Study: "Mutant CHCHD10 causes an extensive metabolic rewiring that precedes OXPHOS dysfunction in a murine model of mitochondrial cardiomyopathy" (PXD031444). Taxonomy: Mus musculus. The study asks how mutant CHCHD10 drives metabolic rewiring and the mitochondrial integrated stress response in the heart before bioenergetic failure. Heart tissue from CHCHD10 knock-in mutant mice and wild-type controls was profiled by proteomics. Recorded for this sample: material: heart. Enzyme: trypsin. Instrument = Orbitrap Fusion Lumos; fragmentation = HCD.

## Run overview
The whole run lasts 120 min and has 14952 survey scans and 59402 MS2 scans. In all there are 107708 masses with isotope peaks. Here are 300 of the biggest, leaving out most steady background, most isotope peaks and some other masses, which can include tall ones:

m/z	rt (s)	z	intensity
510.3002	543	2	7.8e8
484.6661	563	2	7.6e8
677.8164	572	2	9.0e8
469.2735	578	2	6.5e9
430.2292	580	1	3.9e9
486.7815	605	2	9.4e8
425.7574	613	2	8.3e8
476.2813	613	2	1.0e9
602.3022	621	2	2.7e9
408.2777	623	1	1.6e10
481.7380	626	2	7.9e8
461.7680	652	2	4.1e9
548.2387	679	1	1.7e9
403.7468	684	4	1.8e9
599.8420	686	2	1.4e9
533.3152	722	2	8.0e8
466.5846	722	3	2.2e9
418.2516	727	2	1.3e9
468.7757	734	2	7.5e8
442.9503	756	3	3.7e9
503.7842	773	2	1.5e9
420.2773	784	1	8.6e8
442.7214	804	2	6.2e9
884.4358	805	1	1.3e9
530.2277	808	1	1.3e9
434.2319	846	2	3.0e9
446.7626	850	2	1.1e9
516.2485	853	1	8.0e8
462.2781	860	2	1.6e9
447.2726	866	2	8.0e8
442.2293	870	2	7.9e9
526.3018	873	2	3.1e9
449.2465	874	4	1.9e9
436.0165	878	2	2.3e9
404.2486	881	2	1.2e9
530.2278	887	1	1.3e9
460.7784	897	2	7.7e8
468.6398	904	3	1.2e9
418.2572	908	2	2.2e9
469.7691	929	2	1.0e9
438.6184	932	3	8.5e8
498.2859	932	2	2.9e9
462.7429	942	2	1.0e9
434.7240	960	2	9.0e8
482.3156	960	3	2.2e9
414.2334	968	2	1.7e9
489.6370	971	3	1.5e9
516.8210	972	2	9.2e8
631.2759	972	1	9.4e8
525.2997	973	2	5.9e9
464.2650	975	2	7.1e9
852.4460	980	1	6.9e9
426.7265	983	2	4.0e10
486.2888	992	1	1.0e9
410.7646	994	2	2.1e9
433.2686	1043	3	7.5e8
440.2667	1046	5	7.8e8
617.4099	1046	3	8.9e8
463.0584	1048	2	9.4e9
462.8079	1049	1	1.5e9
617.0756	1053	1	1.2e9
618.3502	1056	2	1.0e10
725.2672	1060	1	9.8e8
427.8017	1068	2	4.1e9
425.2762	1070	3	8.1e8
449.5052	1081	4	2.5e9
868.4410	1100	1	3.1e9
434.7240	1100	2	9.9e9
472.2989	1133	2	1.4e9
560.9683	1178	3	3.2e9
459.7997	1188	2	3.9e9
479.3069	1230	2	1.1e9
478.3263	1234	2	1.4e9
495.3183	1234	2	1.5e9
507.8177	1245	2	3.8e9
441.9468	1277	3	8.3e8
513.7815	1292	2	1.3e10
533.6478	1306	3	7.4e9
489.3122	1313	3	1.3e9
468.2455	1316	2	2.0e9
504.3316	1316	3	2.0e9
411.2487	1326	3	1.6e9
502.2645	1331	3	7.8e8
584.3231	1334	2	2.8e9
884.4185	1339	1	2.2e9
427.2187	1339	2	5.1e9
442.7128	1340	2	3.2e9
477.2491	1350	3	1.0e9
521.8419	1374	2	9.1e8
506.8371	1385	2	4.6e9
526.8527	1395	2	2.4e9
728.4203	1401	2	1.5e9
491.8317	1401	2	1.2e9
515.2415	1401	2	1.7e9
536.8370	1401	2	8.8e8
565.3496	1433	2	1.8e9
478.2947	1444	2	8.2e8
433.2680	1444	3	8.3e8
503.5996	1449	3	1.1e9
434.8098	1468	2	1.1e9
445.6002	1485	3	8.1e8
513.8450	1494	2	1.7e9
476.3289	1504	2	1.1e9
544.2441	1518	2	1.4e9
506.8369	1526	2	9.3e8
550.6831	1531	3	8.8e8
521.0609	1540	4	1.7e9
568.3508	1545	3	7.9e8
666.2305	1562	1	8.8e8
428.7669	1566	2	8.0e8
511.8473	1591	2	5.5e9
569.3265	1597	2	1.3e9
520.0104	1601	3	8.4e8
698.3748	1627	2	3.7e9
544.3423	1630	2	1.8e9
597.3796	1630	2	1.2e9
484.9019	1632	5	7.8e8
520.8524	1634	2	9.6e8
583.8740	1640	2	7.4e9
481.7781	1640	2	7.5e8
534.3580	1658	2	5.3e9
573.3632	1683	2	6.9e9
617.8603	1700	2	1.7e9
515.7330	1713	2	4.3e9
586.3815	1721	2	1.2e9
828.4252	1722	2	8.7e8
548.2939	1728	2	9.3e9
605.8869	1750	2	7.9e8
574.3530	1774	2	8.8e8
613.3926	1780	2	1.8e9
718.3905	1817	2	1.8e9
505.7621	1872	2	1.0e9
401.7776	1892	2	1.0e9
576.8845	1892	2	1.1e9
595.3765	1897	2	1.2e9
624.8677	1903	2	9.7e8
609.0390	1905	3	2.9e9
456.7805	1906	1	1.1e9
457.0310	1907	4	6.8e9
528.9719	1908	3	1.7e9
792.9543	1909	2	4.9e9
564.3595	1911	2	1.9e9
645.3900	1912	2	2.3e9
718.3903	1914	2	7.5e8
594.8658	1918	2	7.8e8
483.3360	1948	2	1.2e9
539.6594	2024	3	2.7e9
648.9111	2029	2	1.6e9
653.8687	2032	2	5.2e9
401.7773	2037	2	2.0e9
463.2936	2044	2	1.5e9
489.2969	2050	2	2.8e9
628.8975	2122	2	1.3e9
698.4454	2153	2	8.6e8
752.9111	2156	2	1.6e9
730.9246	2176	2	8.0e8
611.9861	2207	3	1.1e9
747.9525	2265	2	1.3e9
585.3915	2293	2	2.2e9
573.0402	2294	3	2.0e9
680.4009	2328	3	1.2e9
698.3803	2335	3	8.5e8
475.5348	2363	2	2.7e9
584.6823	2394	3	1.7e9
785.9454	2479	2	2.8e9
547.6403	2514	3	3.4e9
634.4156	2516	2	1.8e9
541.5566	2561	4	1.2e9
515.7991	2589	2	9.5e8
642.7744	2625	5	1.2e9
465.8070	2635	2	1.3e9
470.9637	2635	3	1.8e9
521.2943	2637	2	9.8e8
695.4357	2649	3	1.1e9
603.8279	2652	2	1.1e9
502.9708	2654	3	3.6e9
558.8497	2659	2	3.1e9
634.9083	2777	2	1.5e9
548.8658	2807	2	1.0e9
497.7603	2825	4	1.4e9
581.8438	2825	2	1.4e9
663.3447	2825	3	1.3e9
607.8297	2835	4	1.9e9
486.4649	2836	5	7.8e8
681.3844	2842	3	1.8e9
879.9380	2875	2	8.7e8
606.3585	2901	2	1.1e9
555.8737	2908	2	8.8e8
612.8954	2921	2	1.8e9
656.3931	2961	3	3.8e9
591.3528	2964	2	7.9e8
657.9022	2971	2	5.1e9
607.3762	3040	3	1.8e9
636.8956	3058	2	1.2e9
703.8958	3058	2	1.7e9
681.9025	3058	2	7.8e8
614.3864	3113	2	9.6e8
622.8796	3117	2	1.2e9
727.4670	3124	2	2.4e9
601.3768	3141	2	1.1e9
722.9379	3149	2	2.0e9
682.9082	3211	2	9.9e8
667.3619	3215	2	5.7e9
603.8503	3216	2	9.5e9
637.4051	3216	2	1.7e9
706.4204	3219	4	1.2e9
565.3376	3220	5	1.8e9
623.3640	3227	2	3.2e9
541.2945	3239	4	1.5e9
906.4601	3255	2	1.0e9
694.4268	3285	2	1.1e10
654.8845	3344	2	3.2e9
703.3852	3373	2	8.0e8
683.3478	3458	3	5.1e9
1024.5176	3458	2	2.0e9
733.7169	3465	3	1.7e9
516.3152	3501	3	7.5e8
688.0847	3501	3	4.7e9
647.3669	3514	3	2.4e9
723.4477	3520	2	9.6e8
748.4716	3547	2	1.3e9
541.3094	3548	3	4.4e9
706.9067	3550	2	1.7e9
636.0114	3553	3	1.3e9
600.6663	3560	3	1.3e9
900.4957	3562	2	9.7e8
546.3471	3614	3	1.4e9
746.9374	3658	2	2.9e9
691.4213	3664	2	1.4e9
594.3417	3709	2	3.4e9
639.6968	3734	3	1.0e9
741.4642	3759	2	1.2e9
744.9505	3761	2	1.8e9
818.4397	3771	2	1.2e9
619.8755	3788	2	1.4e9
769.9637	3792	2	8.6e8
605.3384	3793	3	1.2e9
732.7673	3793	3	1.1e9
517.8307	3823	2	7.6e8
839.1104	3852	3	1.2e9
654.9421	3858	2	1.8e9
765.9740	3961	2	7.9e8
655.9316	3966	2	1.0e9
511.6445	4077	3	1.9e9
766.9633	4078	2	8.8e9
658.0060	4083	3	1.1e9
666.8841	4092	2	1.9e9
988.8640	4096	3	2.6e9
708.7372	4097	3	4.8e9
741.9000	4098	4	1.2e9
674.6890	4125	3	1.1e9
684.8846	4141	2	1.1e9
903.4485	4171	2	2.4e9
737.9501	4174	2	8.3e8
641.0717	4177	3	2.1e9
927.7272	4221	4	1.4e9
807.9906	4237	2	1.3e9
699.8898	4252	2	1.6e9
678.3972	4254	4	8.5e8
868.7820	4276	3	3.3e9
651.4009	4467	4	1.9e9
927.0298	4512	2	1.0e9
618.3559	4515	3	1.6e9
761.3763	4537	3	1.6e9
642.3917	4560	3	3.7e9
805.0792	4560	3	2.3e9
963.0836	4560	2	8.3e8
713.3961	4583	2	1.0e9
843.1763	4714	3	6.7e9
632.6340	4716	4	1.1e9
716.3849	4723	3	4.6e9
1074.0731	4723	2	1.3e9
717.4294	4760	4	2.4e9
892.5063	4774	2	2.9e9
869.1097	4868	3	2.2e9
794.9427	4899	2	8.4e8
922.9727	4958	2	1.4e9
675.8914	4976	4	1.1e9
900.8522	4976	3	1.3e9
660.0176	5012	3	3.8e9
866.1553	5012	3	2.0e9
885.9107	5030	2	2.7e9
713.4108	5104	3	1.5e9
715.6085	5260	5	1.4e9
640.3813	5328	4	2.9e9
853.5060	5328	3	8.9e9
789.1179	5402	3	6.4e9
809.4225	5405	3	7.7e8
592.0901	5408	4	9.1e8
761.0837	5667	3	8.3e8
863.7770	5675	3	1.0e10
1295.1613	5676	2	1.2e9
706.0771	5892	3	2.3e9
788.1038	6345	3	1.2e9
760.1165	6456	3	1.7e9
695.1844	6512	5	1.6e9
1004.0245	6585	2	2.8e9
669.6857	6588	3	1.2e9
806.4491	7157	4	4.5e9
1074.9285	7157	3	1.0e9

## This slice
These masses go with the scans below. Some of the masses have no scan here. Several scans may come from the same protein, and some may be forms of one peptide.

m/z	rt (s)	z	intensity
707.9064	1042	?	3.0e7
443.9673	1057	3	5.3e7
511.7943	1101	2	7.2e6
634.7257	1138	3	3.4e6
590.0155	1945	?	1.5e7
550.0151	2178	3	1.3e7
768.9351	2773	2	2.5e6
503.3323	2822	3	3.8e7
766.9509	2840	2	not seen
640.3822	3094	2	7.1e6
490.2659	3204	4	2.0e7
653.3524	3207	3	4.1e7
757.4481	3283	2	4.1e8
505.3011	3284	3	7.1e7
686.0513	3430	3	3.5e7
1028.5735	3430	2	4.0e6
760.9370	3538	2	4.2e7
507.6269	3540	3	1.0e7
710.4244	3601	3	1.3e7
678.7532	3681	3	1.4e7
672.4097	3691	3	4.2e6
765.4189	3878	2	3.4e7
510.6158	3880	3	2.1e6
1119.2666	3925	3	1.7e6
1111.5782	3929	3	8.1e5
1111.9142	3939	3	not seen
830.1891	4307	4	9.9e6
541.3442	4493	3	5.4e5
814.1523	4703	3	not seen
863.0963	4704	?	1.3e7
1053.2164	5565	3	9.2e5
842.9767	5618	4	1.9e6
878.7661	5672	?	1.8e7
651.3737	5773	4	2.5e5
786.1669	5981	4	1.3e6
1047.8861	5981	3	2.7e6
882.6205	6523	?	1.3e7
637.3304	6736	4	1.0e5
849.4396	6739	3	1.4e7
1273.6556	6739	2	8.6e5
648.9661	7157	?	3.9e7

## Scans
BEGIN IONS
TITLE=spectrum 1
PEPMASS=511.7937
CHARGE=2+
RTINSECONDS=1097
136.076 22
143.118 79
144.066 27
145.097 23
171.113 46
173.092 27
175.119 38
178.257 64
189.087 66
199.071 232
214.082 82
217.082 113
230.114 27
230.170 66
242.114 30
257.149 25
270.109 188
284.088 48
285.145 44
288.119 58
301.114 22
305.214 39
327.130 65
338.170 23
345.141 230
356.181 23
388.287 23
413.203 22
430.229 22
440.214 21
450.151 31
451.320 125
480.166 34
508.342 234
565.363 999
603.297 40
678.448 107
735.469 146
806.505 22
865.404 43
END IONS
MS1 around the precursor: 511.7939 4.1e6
Possible sequences:
- DTAGLGGK[+304.2071] | 99%
Assignments: 565.363 [y3], 508.342 [y2], 199.071 [b2-18], 345.141 [b4], 270.109 [b3-18], 735.469 [y5], 451.320 [y1], 217.082 [b2], 678.448 [y4], 143.118 [int(GL-28)], 189.087 [a2], 327.130 [b4-18], 288.119 [b3], 171.113 [int(GL)], 305.214 [tag ion], 173.092 [int(TA)], 230.114 [int(TAG)], 145.097 [int(TA-28)], 806.505 [y6], 440.214 [b5-18]

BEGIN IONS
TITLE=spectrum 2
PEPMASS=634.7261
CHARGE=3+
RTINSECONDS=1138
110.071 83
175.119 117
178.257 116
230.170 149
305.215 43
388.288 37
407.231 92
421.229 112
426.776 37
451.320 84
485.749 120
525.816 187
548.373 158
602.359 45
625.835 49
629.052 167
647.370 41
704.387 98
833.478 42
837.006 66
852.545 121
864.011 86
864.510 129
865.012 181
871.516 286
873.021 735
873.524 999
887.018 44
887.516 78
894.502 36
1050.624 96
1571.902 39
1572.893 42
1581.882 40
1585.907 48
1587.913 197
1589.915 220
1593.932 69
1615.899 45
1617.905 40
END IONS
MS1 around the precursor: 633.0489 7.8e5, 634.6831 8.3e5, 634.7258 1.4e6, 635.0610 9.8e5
Possible sequences:
- [+304.2071]-K[+304.2071]DISENK[+304.2071]R | 85%
- something else | 15%
Assignments: 525.816 [y6^2], 629.052 [precursor-17^3], 852.545 [b2], 175.119 [y1], 1050.624 [y6], 305.215 [tag ion], 833.478 [y4-17], 426.776 [b2^2]

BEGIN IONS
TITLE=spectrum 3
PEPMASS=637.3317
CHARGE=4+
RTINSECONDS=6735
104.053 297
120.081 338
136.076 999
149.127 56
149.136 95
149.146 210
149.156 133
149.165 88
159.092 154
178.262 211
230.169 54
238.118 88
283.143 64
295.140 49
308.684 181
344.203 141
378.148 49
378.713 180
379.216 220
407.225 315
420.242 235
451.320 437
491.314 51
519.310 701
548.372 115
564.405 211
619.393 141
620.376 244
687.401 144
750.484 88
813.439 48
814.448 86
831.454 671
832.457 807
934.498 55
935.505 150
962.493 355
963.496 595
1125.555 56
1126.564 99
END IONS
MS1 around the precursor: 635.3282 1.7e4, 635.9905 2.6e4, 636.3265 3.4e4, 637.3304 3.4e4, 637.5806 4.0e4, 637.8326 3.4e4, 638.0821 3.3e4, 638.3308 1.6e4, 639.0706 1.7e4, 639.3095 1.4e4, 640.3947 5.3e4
Possible sequences:
- [+304.2071]-DVPASGMYFMTYEWLK[+304.2071] | 99%
Assignments: 136.076 [Y immonium], 519.310 [b2], 831.454 [b6], 451.320 [y1], 962.493 [b7], 120.081 [F immonium], 104.053 [M immonium], 420.242 [b1], 564.405 [y2], 159.092 [W immonium], 687.401 [b4], 750.484 [y3], 1125.555 [b8], 934.498 [a7], 491.314 [a2], 813.439 [b6-18]

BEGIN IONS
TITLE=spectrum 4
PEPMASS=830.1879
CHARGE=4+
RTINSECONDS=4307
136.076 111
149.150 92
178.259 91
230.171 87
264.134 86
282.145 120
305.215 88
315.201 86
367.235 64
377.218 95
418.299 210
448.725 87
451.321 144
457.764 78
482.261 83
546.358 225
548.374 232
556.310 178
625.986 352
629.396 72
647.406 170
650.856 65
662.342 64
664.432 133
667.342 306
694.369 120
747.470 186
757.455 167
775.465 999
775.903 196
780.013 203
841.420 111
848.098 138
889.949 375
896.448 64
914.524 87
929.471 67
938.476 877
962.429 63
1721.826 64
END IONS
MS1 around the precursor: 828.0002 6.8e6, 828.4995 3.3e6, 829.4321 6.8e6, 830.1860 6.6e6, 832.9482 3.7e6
Possible sequences:
- [+304.2071]-LQTQPPSLSGQPPMYSGTLDC[+57.0215]FRK[+304.2071] as its M+1 isotope | 90%
- [+304.2071]-LQTQPPSLSGQ[+0.9840]PPMYSGTLDC[+57.0215]FRK[+304.2071] | 10%
Either deamidation, or the instrument picked a heavier isotope.
Assignments, assuming the first: 775.465 [b4], 938.476 [y13^2], 889.949 [y12^2], 625.986 [y13^3], 546.358 [b2], 418.299 [b1], 775.903 [y10^2], 747.470 [a4], 647.406 [b3], 757.455 [b4-18], 451.321 [y1], 848.098 [y20^3], 282.145 [int(PPS)], 694.369 [y9^2], 136.076 [Y immonium], 841.420 [y11^2], 305.215 [tag ion], 914.524 [y4], 264.134 [int(PPS-18)], 482.261 [int(PPSLS)], 457.764 [y4^2], 629.396 [b3-18], 929.471 [y13-18^2], 650.856 [y8^2]

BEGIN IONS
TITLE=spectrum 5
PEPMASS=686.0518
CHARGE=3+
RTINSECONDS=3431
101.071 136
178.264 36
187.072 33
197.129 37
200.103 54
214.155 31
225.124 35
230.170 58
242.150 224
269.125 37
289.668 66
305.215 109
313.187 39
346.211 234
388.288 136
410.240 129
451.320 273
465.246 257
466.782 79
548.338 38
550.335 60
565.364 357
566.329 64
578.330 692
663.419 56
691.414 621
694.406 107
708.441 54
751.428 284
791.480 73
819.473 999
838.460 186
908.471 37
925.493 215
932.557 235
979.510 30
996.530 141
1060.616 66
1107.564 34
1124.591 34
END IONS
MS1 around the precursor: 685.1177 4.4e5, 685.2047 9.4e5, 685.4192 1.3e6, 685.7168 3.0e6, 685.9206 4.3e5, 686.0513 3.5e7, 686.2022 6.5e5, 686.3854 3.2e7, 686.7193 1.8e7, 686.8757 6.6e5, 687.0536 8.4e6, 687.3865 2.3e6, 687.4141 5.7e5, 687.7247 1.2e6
Possible sequences:
- [+304.2071]-C[+57.0215]LLQIQASSGENK[+304.2071] | 99%
Assignments: 819.473 [b4], 578.330 [b2], 691.414 [b3], 565.364 [y2], 751.428 [y4], 451.320 [y1], 465.246 [b1], 932.557 [b5], 242.150 [int(LQ)], 925.493 [y6], 838.460 [y5], 996.530 [y7], 101.071 [Q immonium], 305.215 [tag ion], 694.406 [y3], 791.480 [a4], 1060.616 [b6], 550.335 [a2], 663.419 [a3], 200.103 [int(QA)], 313.187 [int(IQA)], 548.338 [y2-17], 908.471 [y6-17], 1124.591 [y8], 1107.564 [y8-17], 187.072 [int(GE)], 214.155 [int(LQ-28)], 979.510 [y7-17]

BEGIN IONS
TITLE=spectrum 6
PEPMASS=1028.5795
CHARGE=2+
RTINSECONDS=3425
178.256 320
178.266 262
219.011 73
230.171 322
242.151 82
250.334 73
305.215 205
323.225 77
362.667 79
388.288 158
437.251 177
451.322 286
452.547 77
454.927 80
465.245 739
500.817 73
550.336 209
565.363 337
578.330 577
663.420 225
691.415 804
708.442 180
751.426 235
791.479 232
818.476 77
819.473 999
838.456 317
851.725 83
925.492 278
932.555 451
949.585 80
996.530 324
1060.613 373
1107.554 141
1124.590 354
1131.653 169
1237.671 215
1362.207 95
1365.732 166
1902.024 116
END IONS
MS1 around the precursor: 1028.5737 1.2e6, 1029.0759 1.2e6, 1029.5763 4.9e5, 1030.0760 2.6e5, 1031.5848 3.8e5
Same neutral mass as scan 5, in a different charge state and at about the same time. Shared peaks include scan 5's b6, y1, y2, y4, y5, y6, y7 and y8.
Possible sequences:
- [+304.2071]-C[+57.0215]LLQIQASSGENK[+304.2071] | 90%
Assignments: 819.473 [b4], 691.415 [b3], 465.245 [b1], 578.330 [b2], 932.555 [b5], 1060.613 [b6], 1124.590 [y8], 565.363 [y2], 996.530 [y7], 838.456 [y5], 451.322 [y1], 925.492 [y6], 751.426 [y4], 791.479 [a4], 663.420 [a3], 1237.671 [y9], 550.336 [a2], 305.215 [tag ion], 437.251 [a1], 1131.653 [b7], 1365.732 [y10], 1107.554 [y8-17], 242.151 [int(LQ)]

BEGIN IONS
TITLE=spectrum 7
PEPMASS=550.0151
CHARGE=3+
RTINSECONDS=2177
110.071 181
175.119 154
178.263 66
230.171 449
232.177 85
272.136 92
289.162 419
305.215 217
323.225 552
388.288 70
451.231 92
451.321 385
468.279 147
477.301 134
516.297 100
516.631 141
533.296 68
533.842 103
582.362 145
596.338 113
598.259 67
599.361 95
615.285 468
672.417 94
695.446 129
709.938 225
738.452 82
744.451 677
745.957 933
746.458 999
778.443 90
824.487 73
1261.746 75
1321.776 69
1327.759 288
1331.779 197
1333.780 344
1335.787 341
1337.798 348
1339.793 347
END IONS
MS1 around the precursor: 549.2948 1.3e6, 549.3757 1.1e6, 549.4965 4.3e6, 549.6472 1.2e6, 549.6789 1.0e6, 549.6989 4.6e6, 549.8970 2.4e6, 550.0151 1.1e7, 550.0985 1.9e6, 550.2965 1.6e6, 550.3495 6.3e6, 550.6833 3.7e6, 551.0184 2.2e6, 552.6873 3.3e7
Possible sequences:
- [+304.2071]-LERLHLMK[+304.2071] | 40%
- something else | 60%
Assignments: 451.321 [y1], 305.215 [tag ion], 110.071 [H immonium], 582.362 [y2], 477.301 [b5^2], 695.446 [y3], 533.842 [b6^2], 599.361 [b7^2]

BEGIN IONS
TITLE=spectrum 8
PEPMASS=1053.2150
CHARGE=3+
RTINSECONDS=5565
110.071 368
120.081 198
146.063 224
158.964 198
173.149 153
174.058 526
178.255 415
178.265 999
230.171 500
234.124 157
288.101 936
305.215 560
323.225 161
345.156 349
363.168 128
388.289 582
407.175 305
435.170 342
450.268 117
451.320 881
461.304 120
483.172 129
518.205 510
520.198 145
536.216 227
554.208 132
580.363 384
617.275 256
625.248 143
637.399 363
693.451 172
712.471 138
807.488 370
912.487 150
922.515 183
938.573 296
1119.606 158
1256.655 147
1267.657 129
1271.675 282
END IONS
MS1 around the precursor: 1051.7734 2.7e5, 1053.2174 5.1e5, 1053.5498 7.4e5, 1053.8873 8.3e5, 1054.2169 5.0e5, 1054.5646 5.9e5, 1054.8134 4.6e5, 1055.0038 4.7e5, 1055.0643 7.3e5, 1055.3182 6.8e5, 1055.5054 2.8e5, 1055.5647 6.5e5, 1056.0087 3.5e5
Possible sequences:
- [+42.0106]-MNFTVGFK[+304.2071]PLLGDAHNM[+15.9949]DNLEK[+304.2071] | 90%
Assignments: 288.101 [b2], 451.320 [y1], 305.215 [tag ion], 174.058 [b1], 518.205 [b4-18], 580.363 [y2], 807.488 [y4], 110.071 [H immonium], 637.399 [int(GFK[+304.2071])], 345.156 [int(NFT-18)], 435.170 [b3], 407.175 [a3], 1271.675 [b8], 617.275 [b5-18], 536.216 [b4], 146.063 [a1], 120.081 [F immonium], 922.515 [y5], 693.451 [y3], 1256.655 [y8-64], 363.168 [int(NFT)]

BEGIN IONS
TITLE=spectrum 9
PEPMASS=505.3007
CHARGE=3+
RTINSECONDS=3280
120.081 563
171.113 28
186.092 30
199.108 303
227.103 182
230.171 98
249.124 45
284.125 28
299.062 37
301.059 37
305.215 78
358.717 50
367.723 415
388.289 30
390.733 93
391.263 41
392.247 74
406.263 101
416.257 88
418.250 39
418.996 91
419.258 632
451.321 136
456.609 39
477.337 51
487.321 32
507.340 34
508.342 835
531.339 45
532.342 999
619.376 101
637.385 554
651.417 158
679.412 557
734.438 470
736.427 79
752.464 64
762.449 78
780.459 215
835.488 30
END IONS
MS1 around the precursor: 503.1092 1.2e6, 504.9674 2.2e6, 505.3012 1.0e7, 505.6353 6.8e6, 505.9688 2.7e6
Possible sequences:
- [+304.2071]-NLFTPEGK[+304.2071] | 99%
Assignments: 532.342 [b2], 508.342 [y2], 419.258 [b1], 120.081 [F immonium], 679.412 [b3], 637.385 [y3], 734.438 [y4], 367.723 [y4^2], 199.108 [int(TP)], 780.459 [b4], 227.103 [int(PE)], 651.417 [a3], 451.321 [y1], 619.376 [y3-18], 305.215 [tag ion], 762.449 [b4-18], 752.464 [a4], 358.717 [y4-18^2], 249.124 [int(FT)], 391.263 [a1], 418.250 [y5^2], 835.488 [y5], 284.125 [int(PEG)], 171.113 [int(TP-28)]

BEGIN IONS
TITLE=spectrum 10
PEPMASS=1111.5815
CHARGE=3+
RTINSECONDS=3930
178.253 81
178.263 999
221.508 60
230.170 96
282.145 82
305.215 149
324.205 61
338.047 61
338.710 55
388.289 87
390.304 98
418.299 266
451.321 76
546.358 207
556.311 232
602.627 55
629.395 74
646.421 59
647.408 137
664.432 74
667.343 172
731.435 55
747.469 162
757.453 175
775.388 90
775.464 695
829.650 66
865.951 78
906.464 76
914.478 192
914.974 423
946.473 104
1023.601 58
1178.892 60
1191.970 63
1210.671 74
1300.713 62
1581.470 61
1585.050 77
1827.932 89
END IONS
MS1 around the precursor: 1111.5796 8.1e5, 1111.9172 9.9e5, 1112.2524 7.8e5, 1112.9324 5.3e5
Possible sequences:
- [+304.2071]-LQTQPPSLSGQPPM[+15.9949]YSGTLDC[+57.0215]FRK[+304.2071] | 90%
Assignments: 775.464 [b4], 418.299 [b1], 546.358 [b2], 914.478 [y13-64^2], 757.453 [b4-18], 747.469 [a4], 305.215 [tag ion], 647.408 [b3], 946.473 [y13^2], 390.304 [a1], 1827.932 [y13-64], 282.145 [int(PPS)], 451.321 [y1], 629.395 [b3-18], 1300.713 [y8]

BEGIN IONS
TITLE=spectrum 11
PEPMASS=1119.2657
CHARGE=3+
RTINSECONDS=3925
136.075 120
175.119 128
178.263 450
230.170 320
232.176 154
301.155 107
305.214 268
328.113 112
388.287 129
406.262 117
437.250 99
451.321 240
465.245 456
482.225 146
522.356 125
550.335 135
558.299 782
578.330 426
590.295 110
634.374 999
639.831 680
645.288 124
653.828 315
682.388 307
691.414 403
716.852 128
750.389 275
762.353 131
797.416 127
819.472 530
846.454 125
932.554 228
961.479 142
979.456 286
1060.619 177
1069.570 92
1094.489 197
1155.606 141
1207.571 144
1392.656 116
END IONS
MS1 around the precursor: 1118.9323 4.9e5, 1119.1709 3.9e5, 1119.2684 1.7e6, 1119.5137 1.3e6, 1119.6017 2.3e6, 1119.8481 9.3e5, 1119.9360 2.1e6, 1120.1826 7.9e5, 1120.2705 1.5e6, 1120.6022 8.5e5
Against scan 6, the neutral mass is about 1299.63 Da heavier. Shared peaks include that scan's b1, b2, b3, b4, b5, b6 and y1.
Possible sequences:
- [+304.2071]-C[+57.0215]LLQIQASSGENK[+304.2071]YSGTLDC[+57.0215]AK[+304.2071] | 99%
Assignments: 819.472 [b4], 465.245 [b1], 578.330 [b2], 691.414 [b3], 682.388 [y3], 305.214 [tag ion], 451.321 [y1], 932.554 [b5], 1060.619 [b6], 1155.606 [y8], 550.335 [a2], 797.416 [y4], 522.356 [y2], 136.075 [Y immonium], 437.250 [a1]

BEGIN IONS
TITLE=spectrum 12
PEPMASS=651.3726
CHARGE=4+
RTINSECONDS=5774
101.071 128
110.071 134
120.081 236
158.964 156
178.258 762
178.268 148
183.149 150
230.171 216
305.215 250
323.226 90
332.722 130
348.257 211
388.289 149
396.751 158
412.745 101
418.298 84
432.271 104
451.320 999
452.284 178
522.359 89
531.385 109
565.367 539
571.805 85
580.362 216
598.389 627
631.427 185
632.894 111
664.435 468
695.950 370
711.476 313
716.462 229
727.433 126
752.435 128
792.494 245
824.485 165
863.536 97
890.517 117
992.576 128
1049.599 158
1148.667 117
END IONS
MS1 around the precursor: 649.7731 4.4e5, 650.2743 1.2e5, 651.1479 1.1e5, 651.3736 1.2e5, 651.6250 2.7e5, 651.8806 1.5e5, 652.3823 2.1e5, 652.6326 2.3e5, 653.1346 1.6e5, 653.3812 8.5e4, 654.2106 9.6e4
Possible sequences:
- [+304.2071]-FLVQAEGVQQSEATVLFK[+304.2071] | 99%
Assignments: 451.320 [y1], 598.389 [y2], 565.367 [b2], 664.435 [b3], 711.476 [y3], 305.215 [tag ion], 792.494 [b4], 120.081 [F immonium], 452.284 [b1], 1049.599 [b7], 101.071 [Q immonium], 992.576 [b6], 1148.667 [b8], 863.536 [b5]

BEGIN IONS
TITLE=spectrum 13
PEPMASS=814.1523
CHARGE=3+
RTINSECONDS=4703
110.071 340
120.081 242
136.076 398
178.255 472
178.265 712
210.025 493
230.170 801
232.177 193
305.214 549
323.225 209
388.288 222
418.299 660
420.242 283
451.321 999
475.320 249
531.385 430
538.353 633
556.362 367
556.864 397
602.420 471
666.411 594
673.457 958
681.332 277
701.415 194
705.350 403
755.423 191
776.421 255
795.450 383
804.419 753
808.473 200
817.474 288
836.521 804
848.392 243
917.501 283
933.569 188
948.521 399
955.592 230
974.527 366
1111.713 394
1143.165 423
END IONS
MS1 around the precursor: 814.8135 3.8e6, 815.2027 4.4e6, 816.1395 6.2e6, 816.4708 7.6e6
Possible sequences:
- [+304.2071]-DNNGVIGLLEPMK[+304.2071]K[+304.2071] | 99%
Assignments: 451.321 [y1], 804.419 [b5], 305.214 [tag ion], 705.350 [b4], 556.864 [y4^2 iso1], 1111.713 [y4], 556.362 [y4^2], 974.527 [b7], 420.242 [b1], 917.501 [b6], 776.421 [a5], 808.473 [precursor-17^3]

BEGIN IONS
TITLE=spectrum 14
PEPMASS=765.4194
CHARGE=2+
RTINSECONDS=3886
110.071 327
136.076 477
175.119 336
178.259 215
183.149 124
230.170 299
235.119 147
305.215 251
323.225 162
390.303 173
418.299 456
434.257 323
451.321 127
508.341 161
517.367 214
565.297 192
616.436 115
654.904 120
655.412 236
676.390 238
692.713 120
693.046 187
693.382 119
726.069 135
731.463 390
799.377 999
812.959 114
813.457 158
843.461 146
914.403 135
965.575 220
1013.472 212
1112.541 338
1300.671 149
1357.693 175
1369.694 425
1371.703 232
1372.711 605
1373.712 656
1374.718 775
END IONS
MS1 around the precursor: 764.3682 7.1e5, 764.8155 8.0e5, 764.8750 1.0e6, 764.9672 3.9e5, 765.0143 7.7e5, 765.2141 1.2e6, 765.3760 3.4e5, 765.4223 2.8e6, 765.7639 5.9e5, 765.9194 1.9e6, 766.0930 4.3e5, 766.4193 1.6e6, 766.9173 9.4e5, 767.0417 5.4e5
Possible sequences:
- [+304.2071]-LVVDVSGSMYR | 99%
Assignments: 799.377 [y7], 136.076 [Y immonium], 418.299 [b1], 731.463 [b4], 1112.541 [y10], 175.119 [y1], 305.215 [tag ion], 517.367 [b2], 1013.472 [y9], 390.303 [a1], 914.403 [y8], 616.436 [b3]

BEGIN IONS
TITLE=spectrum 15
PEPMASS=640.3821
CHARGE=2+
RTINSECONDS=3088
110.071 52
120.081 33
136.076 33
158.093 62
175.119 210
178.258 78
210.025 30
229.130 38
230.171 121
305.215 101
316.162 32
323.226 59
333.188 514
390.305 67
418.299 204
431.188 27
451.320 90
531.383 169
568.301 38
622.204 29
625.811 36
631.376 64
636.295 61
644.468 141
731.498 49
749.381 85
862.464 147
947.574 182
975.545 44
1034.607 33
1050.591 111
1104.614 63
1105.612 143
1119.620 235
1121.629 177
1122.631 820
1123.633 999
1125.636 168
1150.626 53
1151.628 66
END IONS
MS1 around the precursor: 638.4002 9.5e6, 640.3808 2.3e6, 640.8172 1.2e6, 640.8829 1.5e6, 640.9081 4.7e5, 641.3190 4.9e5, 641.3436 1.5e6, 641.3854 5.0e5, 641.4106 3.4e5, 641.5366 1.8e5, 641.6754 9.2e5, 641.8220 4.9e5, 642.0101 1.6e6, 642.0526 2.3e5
Possible sequences:
- [+304.2071]-LLLSTDSAR | 99%
Assignments: 333.188 [y3], 175.119 [y1], 418.299 [b1], 947.574 [b6], 531.383 [b2], 862.464 [y8], 644.468 [b3], 305.215 [tag ion], 749.381 [y7], 390.305 [a1], 631.376 [precursor-18^2], 158.093 [y1-17], 636.295 [y6], 731.498 [b4], 229.130 [y2-17], 1034.607 [b7], 316.162 [y3-17], 431.188 [y4-17]

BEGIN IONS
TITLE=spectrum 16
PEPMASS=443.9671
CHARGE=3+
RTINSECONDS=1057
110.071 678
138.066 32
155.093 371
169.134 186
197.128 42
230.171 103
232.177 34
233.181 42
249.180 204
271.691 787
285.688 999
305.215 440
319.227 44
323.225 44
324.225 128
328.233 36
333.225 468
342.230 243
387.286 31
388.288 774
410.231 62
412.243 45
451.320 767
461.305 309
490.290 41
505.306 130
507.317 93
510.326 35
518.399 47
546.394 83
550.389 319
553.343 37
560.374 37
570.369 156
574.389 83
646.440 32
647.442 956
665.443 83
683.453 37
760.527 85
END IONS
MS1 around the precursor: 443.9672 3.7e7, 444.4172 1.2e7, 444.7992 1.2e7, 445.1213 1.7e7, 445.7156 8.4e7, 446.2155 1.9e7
Possible sequences:
- [+304.2071]-LPAPPVK[+304.2071] | 65%
- something else | 35%
Assignments: 647.442 [y3], 451.320 [y1], 305.215 [tag ion], 550.389 [y2], 324.225 [y3^2], 665.443 [precursor^2]

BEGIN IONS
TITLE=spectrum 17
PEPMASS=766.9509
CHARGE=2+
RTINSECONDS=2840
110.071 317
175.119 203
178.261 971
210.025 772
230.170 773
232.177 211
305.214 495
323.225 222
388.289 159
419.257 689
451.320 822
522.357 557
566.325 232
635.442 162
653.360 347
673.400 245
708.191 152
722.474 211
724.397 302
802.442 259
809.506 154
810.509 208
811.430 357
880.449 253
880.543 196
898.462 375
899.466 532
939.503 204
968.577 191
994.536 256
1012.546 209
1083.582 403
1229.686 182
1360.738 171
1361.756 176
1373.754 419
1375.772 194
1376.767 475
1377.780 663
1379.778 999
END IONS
Possible sequences:
- [+304.2071]-NFSASSIAK[+304.2071] | 99%
Assignments: 451.320 [y1], 419.257 [b1], 522.357 [y2], 305.214 [tag ion], 898.462 [b6], 811.430 [b5], 653.360 [b3], 724.397 [b4], 880.449 [b6-18], 566.325 [b2], 722.474 [y4], 880.543 [y6], 635.442 [y3], 809.506 [y5]

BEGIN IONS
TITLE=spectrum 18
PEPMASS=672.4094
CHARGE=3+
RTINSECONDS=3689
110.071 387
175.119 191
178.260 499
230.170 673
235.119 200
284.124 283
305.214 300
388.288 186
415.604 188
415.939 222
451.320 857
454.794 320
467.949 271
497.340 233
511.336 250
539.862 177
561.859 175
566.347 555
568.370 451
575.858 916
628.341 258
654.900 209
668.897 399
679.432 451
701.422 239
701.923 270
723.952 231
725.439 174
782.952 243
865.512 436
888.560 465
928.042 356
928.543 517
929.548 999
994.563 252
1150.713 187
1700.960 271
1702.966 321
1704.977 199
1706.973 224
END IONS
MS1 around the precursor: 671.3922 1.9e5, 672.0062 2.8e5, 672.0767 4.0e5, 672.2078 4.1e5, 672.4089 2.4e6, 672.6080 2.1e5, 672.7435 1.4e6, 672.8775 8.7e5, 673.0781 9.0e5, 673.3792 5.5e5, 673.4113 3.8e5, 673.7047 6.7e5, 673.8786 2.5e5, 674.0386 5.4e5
Possible sequences:
- [+304.2071]-K[+304.2071]GNLEWLDK[+304.2071] | 99%
Assignments: 575.858 [b5^2], 451.320 [y1], 566.347 [y2], 679.432 [y3], 865.512 [y4], 668.897 [b6^2], 454.794 [b3^2], 305.214 [tag ion], 994.563 [y5], 511.336 [b4^2], 782.952 [b8^2], 1150.713 [b5], 725.439 [b7^2]

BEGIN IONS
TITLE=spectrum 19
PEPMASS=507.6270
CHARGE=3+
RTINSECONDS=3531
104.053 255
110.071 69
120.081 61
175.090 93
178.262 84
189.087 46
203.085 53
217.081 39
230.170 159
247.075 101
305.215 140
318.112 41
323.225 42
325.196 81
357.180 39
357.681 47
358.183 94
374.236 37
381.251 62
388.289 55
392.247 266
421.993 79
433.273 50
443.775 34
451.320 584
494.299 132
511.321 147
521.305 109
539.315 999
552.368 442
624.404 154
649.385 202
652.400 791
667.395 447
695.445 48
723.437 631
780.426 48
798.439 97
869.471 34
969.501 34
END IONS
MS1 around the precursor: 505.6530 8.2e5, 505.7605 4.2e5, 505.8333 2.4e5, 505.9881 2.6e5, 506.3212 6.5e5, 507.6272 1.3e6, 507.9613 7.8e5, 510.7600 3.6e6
Possible sequences:
- [+304.2071]-SFIAMDTK[+304.2071] | 99%
Assignments: 539.315 [b2], 652.400 [b3], 723.437 [b4], 451.320 [y1], 667.395 [y3], 552.368 [y2], 392.247 [b1], 104.053 [M immonium], 649.385 [y3-18], 624.404 [a3], 511.321 [a2], 305.215 [tag ion], 521.305 [b2-18], 247.075 [int(MD)], 798.439 [y4], 175.090 [int(AM-28)], 325.196 [y3-18^2], 120.081 [F immonium], 203.085 [int(AM)], 780.426 [y4-18], 695.445 [a4], 189.087 [int(DT-28)], 318.112 [int(AMD)], 217.081 [int(DT)], 969.501 [b6], 869.471 [y5]

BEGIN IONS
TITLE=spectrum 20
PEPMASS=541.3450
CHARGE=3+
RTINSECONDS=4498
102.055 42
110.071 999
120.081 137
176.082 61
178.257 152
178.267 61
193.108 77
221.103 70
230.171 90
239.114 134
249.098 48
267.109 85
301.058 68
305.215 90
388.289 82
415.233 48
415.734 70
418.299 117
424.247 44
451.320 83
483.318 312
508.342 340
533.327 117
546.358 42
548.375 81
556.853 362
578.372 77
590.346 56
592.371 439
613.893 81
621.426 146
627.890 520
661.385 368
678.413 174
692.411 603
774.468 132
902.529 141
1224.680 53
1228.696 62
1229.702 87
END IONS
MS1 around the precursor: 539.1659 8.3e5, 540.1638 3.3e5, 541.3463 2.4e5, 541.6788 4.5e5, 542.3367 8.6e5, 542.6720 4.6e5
Possible sequences:
- [+304.2071]-LQDLQVLGK[+304.2071] | 99%
Assignments: 661.385 [b3], 508.342 [y2], 621.426 [y3], 902.529 [b5], 774.468 [b4], 418.299 [b1], 305.215 [tag ion], 451.320 [y1], 546.358 [b2]

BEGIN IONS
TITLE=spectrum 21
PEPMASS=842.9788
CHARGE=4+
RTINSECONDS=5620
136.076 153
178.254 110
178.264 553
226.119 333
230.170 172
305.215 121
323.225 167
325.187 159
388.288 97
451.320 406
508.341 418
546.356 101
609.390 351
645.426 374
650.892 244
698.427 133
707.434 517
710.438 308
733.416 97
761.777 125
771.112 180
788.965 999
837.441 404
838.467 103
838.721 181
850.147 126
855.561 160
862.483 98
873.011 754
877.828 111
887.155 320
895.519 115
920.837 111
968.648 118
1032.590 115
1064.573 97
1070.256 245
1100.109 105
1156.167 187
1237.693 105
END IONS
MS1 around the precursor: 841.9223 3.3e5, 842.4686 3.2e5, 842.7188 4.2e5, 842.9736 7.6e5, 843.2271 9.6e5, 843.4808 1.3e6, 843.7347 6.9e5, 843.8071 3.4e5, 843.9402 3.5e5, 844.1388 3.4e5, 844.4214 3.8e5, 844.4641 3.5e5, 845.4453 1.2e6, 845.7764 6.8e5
Possible sequences:
- [+304.2071]-TDAISEEK[+304.2071]LREIFGLYGQTTGK[+304.2071] | 90%
Assignments: 508.341 [y2], 451.320 [y1], 609.390 [y3], 887.155 [b18^3], 710.438 [y4], 1156.167 [b15^2], 838.721 [precursor-17^4], 771.112 [b15^3], 136.076 [Y immonium], 305.215 [tag ion], 895.519 [y6], 920.837 [b19^3], 1237.693 [b16^2], 838.467 [precursor-18^4], 733.416 [b14^3]

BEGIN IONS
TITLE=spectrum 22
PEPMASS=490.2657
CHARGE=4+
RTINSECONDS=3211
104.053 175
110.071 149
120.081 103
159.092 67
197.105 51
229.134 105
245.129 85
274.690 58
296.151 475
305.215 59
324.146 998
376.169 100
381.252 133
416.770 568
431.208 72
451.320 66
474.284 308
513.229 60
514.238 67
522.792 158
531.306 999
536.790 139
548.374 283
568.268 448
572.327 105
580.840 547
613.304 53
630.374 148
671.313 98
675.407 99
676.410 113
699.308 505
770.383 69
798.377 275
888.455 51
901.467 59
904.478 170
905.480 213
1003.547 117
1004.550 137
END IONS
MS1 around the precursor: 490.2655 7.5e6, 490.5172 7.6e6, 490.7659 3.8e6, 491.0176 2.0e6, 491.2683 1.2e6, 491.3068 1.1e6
Possible sequences:
- HWPFMVVNDAGRPK[+304.2071] | 99%
Assignments: 531.306 [y7^2], 324.146 [b2], 416.770 [y5^2], 580.840 [y8^2], 699.308 [b5], 296.151 [a2], 568.268 [b4], 474.284 [y6^2], 548.374 [y2], 798.377 [b6], 104.053 [M immonium], 522.792 [y7-17^2], 110.071 [H immonium], 630.374 [y9^2], 381.252 [y4^2], 572.327 [y8-17^2], 120.081 [F immonium], 376.169 [int(PFM)], 671.313 [a5], 245.129 [int(PF)], 431.208 [int(WPF)], 770.383 [a6], 159.092 [W immonium], 451.320 [y1], 305.215 [tag ion], 274.690 [y2^2]

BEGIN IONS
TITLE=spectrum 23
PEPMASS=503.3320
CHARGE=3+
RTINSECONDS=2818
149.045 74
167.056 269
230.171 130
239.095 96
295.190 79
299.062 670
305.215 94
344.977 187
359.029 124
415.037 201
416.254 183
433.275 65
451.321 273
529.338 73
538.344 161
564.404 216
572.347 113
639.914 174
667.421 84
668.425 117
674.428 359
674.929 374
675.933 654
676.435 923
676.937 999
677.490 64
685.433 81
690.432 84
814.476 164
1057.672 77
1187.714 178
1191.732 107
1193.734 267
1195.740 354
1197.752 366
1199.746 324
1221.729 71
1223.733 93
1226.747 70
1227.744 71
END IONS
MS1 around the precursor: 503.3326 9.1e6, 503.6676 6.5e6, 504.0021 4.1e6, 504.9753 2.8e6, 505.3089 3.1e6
Possible sequences:
- [+304.2071]-QRLEILK[+304.2071] | 90%
- [+304.2071]-QRLELLK[+304.2071] | 10%
Leucine and isoleucine cannot be told apart here.
Assignments, assuming the first: 451.321 [y1], 564.404 [y2], 416.254 [b4^2], 814.476 [b4-17], 572.347 [b2-17], 305.215 [tag ion], 685.433 [b3-17], 295.190 [b2^2], 1057.672 [b6], 529.338 [b6^2], 433.275 [b1], 677.490 [y3]

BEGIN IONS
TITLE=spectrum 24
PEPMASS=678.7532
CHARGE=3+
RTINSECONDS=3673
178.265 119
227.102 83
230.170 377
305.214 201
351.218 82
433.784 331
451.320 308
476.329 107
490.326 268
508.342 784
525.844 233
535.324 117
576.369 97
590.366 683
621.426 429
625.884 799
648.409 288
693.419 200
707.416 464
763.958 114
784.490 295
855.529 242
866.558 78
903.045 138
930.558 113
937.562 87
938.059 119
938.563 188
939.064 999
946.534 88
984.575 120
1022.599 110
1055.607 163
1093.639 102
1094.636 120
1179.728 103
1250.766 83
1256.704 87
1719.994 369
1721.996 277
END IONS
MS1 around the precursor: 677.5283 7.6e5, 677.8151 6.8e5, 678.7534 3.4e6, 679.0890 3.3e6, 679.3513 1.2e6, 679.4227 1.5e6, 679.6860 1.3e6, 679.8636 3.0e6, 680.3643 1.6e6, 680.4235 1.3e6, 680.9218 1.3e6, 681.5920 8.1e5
Possible sequences:
- [+304.2071]-K[+304.2071]EIAEAYLGK[+304.2071] | 99%
Assignments: 625.884 [b6^2], 508.342 [y2], 590.366 [b5^2], 707.416 [b7^2], 621.426 [y3], 433.784 [b2^2], 451.320 [y1], 784.490 [y4], 490.326 [b3^2], 855.529 [y5], 525.844 [b4^2], 305.214 [tag ion], 1055.607 [y7], 984.575 [y6], 763.958 [b8^2], 1179.728 [b5], 1250.766 [b6], 866.558 [b2]

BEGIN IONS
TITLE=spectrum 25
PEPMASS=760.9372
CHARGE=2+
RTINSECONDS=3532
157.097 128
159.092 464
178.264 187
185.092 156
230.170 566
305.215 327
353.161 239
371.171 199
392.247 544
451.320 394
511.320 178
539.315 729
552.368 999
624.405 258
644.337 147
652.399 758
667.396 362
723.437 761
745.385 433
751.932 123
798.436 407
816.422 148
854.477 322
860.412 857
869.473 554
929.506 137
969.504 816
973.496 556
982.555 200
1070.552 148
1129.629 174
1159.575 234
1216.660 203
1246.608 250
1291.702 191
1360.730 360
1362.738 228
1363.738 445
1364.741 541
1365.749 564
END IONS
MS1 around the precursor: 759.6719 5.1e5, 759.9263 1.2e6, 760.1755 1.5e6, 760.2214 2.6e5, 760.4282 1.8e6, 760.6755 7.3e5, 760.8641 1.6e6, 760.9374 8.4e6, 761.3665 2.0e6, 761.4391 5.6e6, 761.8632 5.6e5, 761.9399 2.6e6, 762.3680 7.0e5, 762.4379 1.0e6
Same neutral mass as scan 19, in a different charge state and at about the same time. The peaks in common include that scan's b3, b4, b6, y1, y2, y3, y4 and y5.
Possible sequences:
- [+304.2071]-SFIAMDTK[+304.2071] | 99%
Assignments: 552.368 [y2], 969.504 [b6], 723.437 [b4], 652.399 [b3], 539.315 [b2], 869.473 [y5], 392.247 [b1], 798.436 [y4], 451.320 [y1], 667.396 [y3], 305.215 [tag ion], 854.477 [b5], 624.405 [a3], 982.555 [y6], 511.320 [a2], 1129.629 [y7], 1070.552 [b7], 751.932 [precursor-18^2]

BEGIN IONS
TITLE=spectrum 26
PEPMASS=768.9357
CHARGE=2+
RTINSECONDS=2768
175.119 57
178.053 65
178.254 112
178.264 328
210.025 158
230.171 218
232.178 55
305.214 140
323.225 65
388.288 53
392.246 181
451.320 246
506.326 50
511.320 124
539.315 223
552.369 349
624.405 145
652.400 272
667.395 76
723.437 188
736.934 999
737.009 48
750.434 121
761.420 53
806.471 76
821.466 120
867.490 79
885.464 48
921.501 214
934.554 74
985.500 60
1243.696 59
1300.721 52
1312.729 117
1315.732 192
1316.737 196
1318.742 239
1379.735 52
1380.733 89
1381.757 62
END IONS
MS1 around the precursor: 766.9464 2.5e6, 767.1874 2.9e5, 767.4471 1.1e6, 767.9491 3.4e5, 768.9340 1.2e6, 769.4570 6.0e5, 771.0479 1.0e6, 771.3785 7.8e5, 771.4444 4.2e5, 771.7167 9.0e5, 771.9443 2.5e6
Compared with scan 25, the neutral mass is about 16.00 Da heavier. The peaks in common include that scan's b1, b2, b3, b4, y1, y2 and y3. Shifted by that mass: scan 25's b6 to 985.500, y5 to 885.464.
Possible sequences:
- [+304.2071]-SFIAM[+15.9949]DTK[+304.2071] | 99%
Assignments: 736.934 [precursor-64^2], 552.369 [y2], 652.400 [b3], 451.320 [y1], 539.315 [b2], 921.501 [b6-64], 723.437 [b4], 392.246 [b1], 624.405 [a3], 305.214 [tag ion], 511.320 [a2], 750.434 [y4-64], 821.466 [y5-64], 806.471 [b5-64], 667.395 [y3], 934.554 [y6-64], 985.500 [b6], 885.464 [y5]

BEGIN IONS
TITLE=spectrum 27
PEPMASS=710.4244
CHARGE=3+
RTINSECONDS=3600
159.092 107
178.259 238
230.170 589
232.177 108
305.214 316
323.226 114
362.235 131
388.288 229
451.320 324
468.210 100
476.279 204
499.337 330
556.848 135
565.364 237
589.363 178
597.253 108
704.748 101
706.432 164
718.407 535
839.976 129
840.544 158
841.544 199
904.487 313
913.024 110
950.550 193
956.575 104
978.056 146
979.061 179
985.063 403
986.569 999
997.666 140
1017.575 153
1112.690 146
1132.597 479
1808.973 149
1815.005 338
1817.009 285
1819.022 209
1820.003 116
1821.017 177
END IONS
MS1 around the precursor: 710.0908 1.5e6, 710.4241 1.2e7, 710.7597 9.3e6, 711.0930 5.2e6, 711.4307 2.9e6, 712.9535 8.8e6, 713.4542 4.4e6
Possible sequences:
- [+304.2071]-GNLEWLDK[+304.2071]NK[+304.2071] | 99%
Assignments: 718.407 [b4], 1132.597 [b7], 499.337 [y3^2], 451.320 [y1], 305.214 [tag ion], 904.487 [b5], 565.364 [y2], 476.279 [b2], 589.363 [b3], 706.432 [y6^2], 1017.575 [b6], 1112.690 [y4], 997.666 [y3], 556.848 [y4^2], 362.235 [b1], 839.976 [b9^2], 159.092 [W immonium], 704.748 [precursor-17^3]

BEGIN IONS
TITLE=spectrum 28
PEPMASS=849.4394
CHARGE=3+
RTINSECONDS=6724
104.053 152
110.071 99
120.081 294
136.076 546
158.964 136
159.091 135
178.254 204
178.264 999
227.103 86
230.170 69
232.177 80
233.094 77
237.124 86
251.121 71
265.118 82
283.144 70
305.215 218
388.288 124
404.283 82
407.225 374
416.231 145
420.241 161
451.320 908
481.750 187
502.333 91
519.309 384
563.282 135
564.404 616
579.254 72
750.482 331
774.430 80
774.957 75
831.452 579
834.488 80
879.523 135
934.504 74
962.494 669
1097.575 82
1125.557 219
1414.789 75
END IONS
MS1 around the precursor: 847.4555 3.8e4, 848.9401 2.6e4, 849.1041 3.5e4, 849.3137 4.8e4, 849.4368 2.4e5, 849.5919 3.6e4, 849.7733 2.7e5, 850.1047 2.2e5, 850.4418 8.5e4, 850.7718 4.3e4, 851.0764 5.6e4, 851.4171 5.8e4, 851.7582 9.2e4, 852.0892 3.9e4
The same neutral mass as scan 3, at another charge and at about the same time. Shared peaks include that scan's b1, b2, b6, b7, b8, y1, y2 and y3.
Possible sequences:
- [+304.2071]-DVPASGMYFMTYEWLK[+304.2071] | 99%
Assignments: 451.320 [y1], 962.494 [b7], 564.404 [y2], 831.452 [b6], 136.076 [Y immonium], 519.309 [b2], 750.482 [y3], 120.081 [F immonium], 1125.557 [b8], 305.215 [tag ion], 420.241 [b1], 104.053 [M immonium], 879.523 [y4], 159.091 [W immonium], 237.124 [int(TY-28)], 265.118 [int(TY)], 774.430 [b5], 233.094 [int(MT)], 934.504 [a7]

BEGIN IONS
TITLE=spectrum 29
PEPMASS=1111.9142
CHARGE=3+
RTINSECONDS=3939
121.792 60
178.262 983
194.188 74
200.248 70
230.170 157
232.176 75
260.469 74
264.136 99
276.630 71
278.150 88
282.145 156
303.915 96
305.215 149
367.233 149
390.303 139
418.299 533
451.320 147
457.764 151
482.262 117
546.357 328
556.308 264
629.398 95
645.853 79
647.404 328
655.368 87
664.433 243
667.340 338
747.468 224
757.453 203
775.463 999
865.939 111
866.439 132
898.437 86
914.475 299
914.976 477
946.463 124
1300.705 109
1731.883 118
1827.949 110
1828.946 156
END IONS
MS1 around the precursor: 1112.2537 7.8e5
Possible sequences:
- [+304.2071]-LQTQPPSLSGQPPM[+15.9949]YSGTLDC[+57.0215]FRK[+304.2071] as its M+1 isotope | 75%
- [+304.2071]-LQTQPPSLSGQP[+15.9949]PMYSGTLDC[+57.0215]FRK[+304.2071] as its M+1 isotope | 5%
- [+304.2071]-LQTQPPSLSGQPP[+15.9949]MYSGTLDC[+57.0215]FRK[+304.2071] as its M+1 isotope | 5%
- something else | 15%
The site of the modification is ambiguous.
Assignments, assuming the first: 775.463 [b4], 418.299 [b1], 914.976 [y13-64^2 iso1], 647.404 [b3], 546.357 [b2], 914.475 [y13-64^2], 747.468 [a4], 757.453 [b4-18], 1828.946 [y13-64 iso1], 282.145 [int(PPS)], 457.764 [y4^2], 305.215 [tag ion], 451.320 [y1], 390.303 [a1], 946.463 [y13^2], 482.262 [int(PPSLS)], 1827.949 [y13-64], 1300.705 [y8], 264.136 [int(PPS-18)], 629.398 [b3-18]

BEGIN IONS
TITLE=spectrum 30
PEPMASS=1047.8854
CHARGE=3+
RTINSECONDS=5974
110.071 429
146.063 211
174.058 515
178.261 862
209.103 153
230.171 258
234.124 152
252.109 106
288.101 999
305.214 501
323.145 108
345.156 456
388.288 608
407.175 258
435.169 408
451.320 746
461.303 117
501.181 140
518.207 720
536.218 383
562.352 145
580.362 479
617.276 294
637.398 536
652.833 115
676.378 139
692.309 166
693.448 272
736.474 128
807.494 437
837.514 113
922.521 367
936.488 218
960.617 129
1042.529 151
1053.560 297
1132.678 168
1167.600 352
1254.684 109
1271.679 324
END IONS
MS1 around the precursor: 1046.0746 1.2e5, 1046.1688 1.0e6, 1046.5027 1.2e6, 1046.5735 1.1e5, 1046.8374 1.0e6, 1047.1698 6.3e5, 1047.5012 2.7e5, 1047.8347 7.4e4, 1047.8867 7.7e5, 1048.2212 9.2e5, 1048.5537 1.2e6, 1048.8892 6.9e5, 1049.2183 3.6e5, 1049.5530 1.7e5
Against scan 8, this peptide measures about 15.99 Da lighter. Recurring here: that scan's b3, b4, b8, y1, y2, y3, y4 and y5.
Possible sequences:
- [+42.0106]-MNFTVGFK[+304.2071]PLLGDAHNMDNLEK[+304.2071] | 99%
Assignments: 288.101 [b2], 451.320 [y1], 518.207 [b4-18], 637.398 [int(GFK[+304.2071])], 174.058 [b1], 305.214 [tag ion], 580.362 [y2], 807.494 [y4], 110.071 [H immonium], 435.169 [b3], 536.218 [b4], 922.521 [y5], 1167.600 [y7], 1271.679 [b8], 1053.560 [y6], 617.276 [b5-18], 693.448 [y3], 407.175 [a3], 146.063 [a1], 692.309 [b6], 209.103 [int(AH)], 562.352 [y2-18], 652.833 [y8^2], 323.145 [int(AHN)], 252.109 [int(HN)]

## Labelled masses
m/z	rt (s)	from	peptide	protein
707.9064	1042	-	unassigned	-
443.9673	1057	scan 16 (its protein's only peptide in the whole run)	[+304.2071]-LPAPPVK[+304.2071] (uncertain)	Myrip, if the peptide is right (rests on one peptide)
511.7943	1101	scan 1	DTAGLGGK[+304.2071]	Vwa8
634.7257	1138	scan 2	[+304.2071]-K[+304.2071]DISENK[+304.2071]R	Hspa8
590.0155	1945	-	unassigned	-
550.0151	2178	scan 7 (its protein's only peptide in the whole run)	[+304.2071]-LERLHLMK[+304.2071] (only a guess)	Sfxn2, if the peptide is right (rests on one peptide)
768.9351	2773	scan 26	[+304.2071]-SFIAM[+15.9949]DTK[+304.2071]	Vwa8
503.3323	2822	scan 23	[+304.2071]-QRLEILK[+304.2071]	Vwa8 (or a close relative)
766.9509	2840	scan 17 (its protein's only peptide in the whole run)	[+304.2071]-NFSASSIAK[+304.2071]	Trdn (rests on one peptide)
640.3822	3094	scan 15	[+304.2071]-LLLSTDSAR	Slc3a2
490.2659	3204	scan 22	HWPFMVVNDAGRPK[+304.2071]	Hspa8
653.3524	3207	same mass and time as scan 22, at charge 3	HWPFMVVNDAGRPK[+304.2071]	Hspa8
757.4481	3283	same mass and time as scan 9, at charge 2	[+304.2071]-NLFTPEGK[+304.2071]	Slc25a20
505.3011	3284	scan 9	[+304.2071]-NLFTPEGK[+304.2071]	Slc25a20
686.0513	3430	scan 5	[+304.2071]-C[+57.0215]LLQIQASSGENK[+304.2071]	Slc25a20
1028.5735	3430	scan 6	[+304.2071]-C[+57.0215]LLQIQASSGENK[+304.2071]	Slc25a20
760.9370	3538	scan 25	[+304.2071]-SFIAMDTK[+304.2071]	Vwa8
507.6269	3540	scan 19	[+304.2071]-SFIAMDTK[+304.2071]	Vwa8
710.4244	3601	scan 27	[+304.2071]-GNLEWLDK[+304.2071]NK[+304.2071]	Vps25
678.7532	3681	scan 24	[+304.2071]-K[+304.2071]EIAEAYLGK[+304.2071]	Hspa8
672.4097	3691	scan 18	[+304.2071]-K[+304.2071]GNLEWLDK[+304.2071]	Vps25
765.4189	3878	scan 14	[+304.2071]-LVVDVSGSMYR	Vwa8
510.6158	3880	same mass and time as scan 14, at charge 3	[+304.2071]-LVVDVSGSMYR	Vwa8
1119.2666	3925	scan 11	[+304.2071]-C[+57.0215]LLQIQASSGENK[+304.2071]YSGTLDC[+57.0215]AK[+304.2071]	Slc25a20
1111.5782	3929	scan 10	[+304.2071]-LQTQPPSLSGQPPM[+15.9949]YSGTLDC[+57.0215]FRK[+304.2071]	Slc25a20
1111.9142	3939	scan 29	[+304.2071]-LQTQPPSLSGQPPM[+15.9949]YSGTLDC[+57.0215]FRK[+304.2071] as its M+1 isotope (site uncertain)	Slc25a20
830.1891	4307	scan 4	[+304.2071]-LQTQPPSLSGQPPMYSGTLDC[+57.0215]FRK[+304.2071] as its M+1 isotope	Slc25a20
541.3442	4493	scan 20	[+304.2071]-LQDLQVLGK[+304.2071]	Apob
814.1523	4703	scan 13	[+304.2071]-DNNGVIGLLEPMK[+304.2071]K[+304.2071]	Rcc1
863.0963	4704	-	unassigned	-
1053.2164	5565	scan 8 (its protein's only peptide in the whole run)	[+42.0106]-MNFTVGFK[+304.2071]PLLGDAHNM[+15.9949]DNLEK[+304.2071]	Trim54 (rests on one peptide)
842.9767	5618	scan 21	[+304.2071]-TDAISEEK[+304.2071]LREIFGLYGQTTGK[+304.2071]	Sar1a
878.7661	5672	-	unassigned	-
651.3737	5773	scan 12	[+304.2071]-FLVQAEGVQQSEATVLFK[+304.2071]	Apob
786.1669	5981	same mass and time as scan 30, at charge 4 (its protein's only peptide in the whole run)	[+42.0106]-MNFTVGFK[+304.2071]PLLGDAHNMDNLEK[+304.2071]	Trim54 (rests on one peptide)
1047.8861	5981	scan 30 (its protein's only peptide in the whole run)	[+42.0106]-MNFTVGFK[+304.2071]PLLGDAHNMDNLEK[+304.2071]	Trim54 (rests on one peptide)
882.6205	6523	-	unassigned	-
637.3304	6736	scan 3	[+304.2071]-DVPASGMYFMTYEWLK[+304.2071]	Slc25a20
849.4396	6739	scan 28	[+304.2071]-DVPASGMYFMTYEWLK[+304.2071]	Slc25a20
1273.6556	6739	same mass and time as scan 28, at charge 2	[+304.2071]-DVPASGMYFMTYEWLK[+304.2071]	Slc25a20
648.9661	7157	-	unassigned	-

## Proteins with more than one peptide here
- Scans 1, 14, 19, 23, 25 and 26: 4 peptides of von Willebrand factor A domain-containing protein 8 (Vwa8, Q8CC88). These scans cover residues 1577-1584, 1717-1727, 1784-1790 and 1880-1887 of its 1905 residues. 1 of the peptides could also come from a close relative.
- Scans 2, 22 and 24: 3 peptides of Heat shock cognate 71 kDa protein (Hspa8, P63017). These scans cover residues 89-102, 128-137 and 251-258 of its 646 residues.
- Scans 3, 4, 5, 6, 9, 10, 11, 28 and 29: 5 peptides of Mitochondrial carnitine/acylcarnitine carrier protein (Slc25a20, Q9Z2Z6). These scans cover residues 38-61, 136-157 and 179-202 of its 301 residues.
- Scans 12 and 20: 2 peptides of Apolipoprotein B-100 (Apob, E9Q414). These scans cover residues 789-797 and 1035-1052 of its 4505 residues.
- Scans 18 and 27: 2 peptides of Vacuolar protein-sorting-associated protein 25 (Vps25, Q9CQ80). These scans cover residues 84-94 of its 176 residues.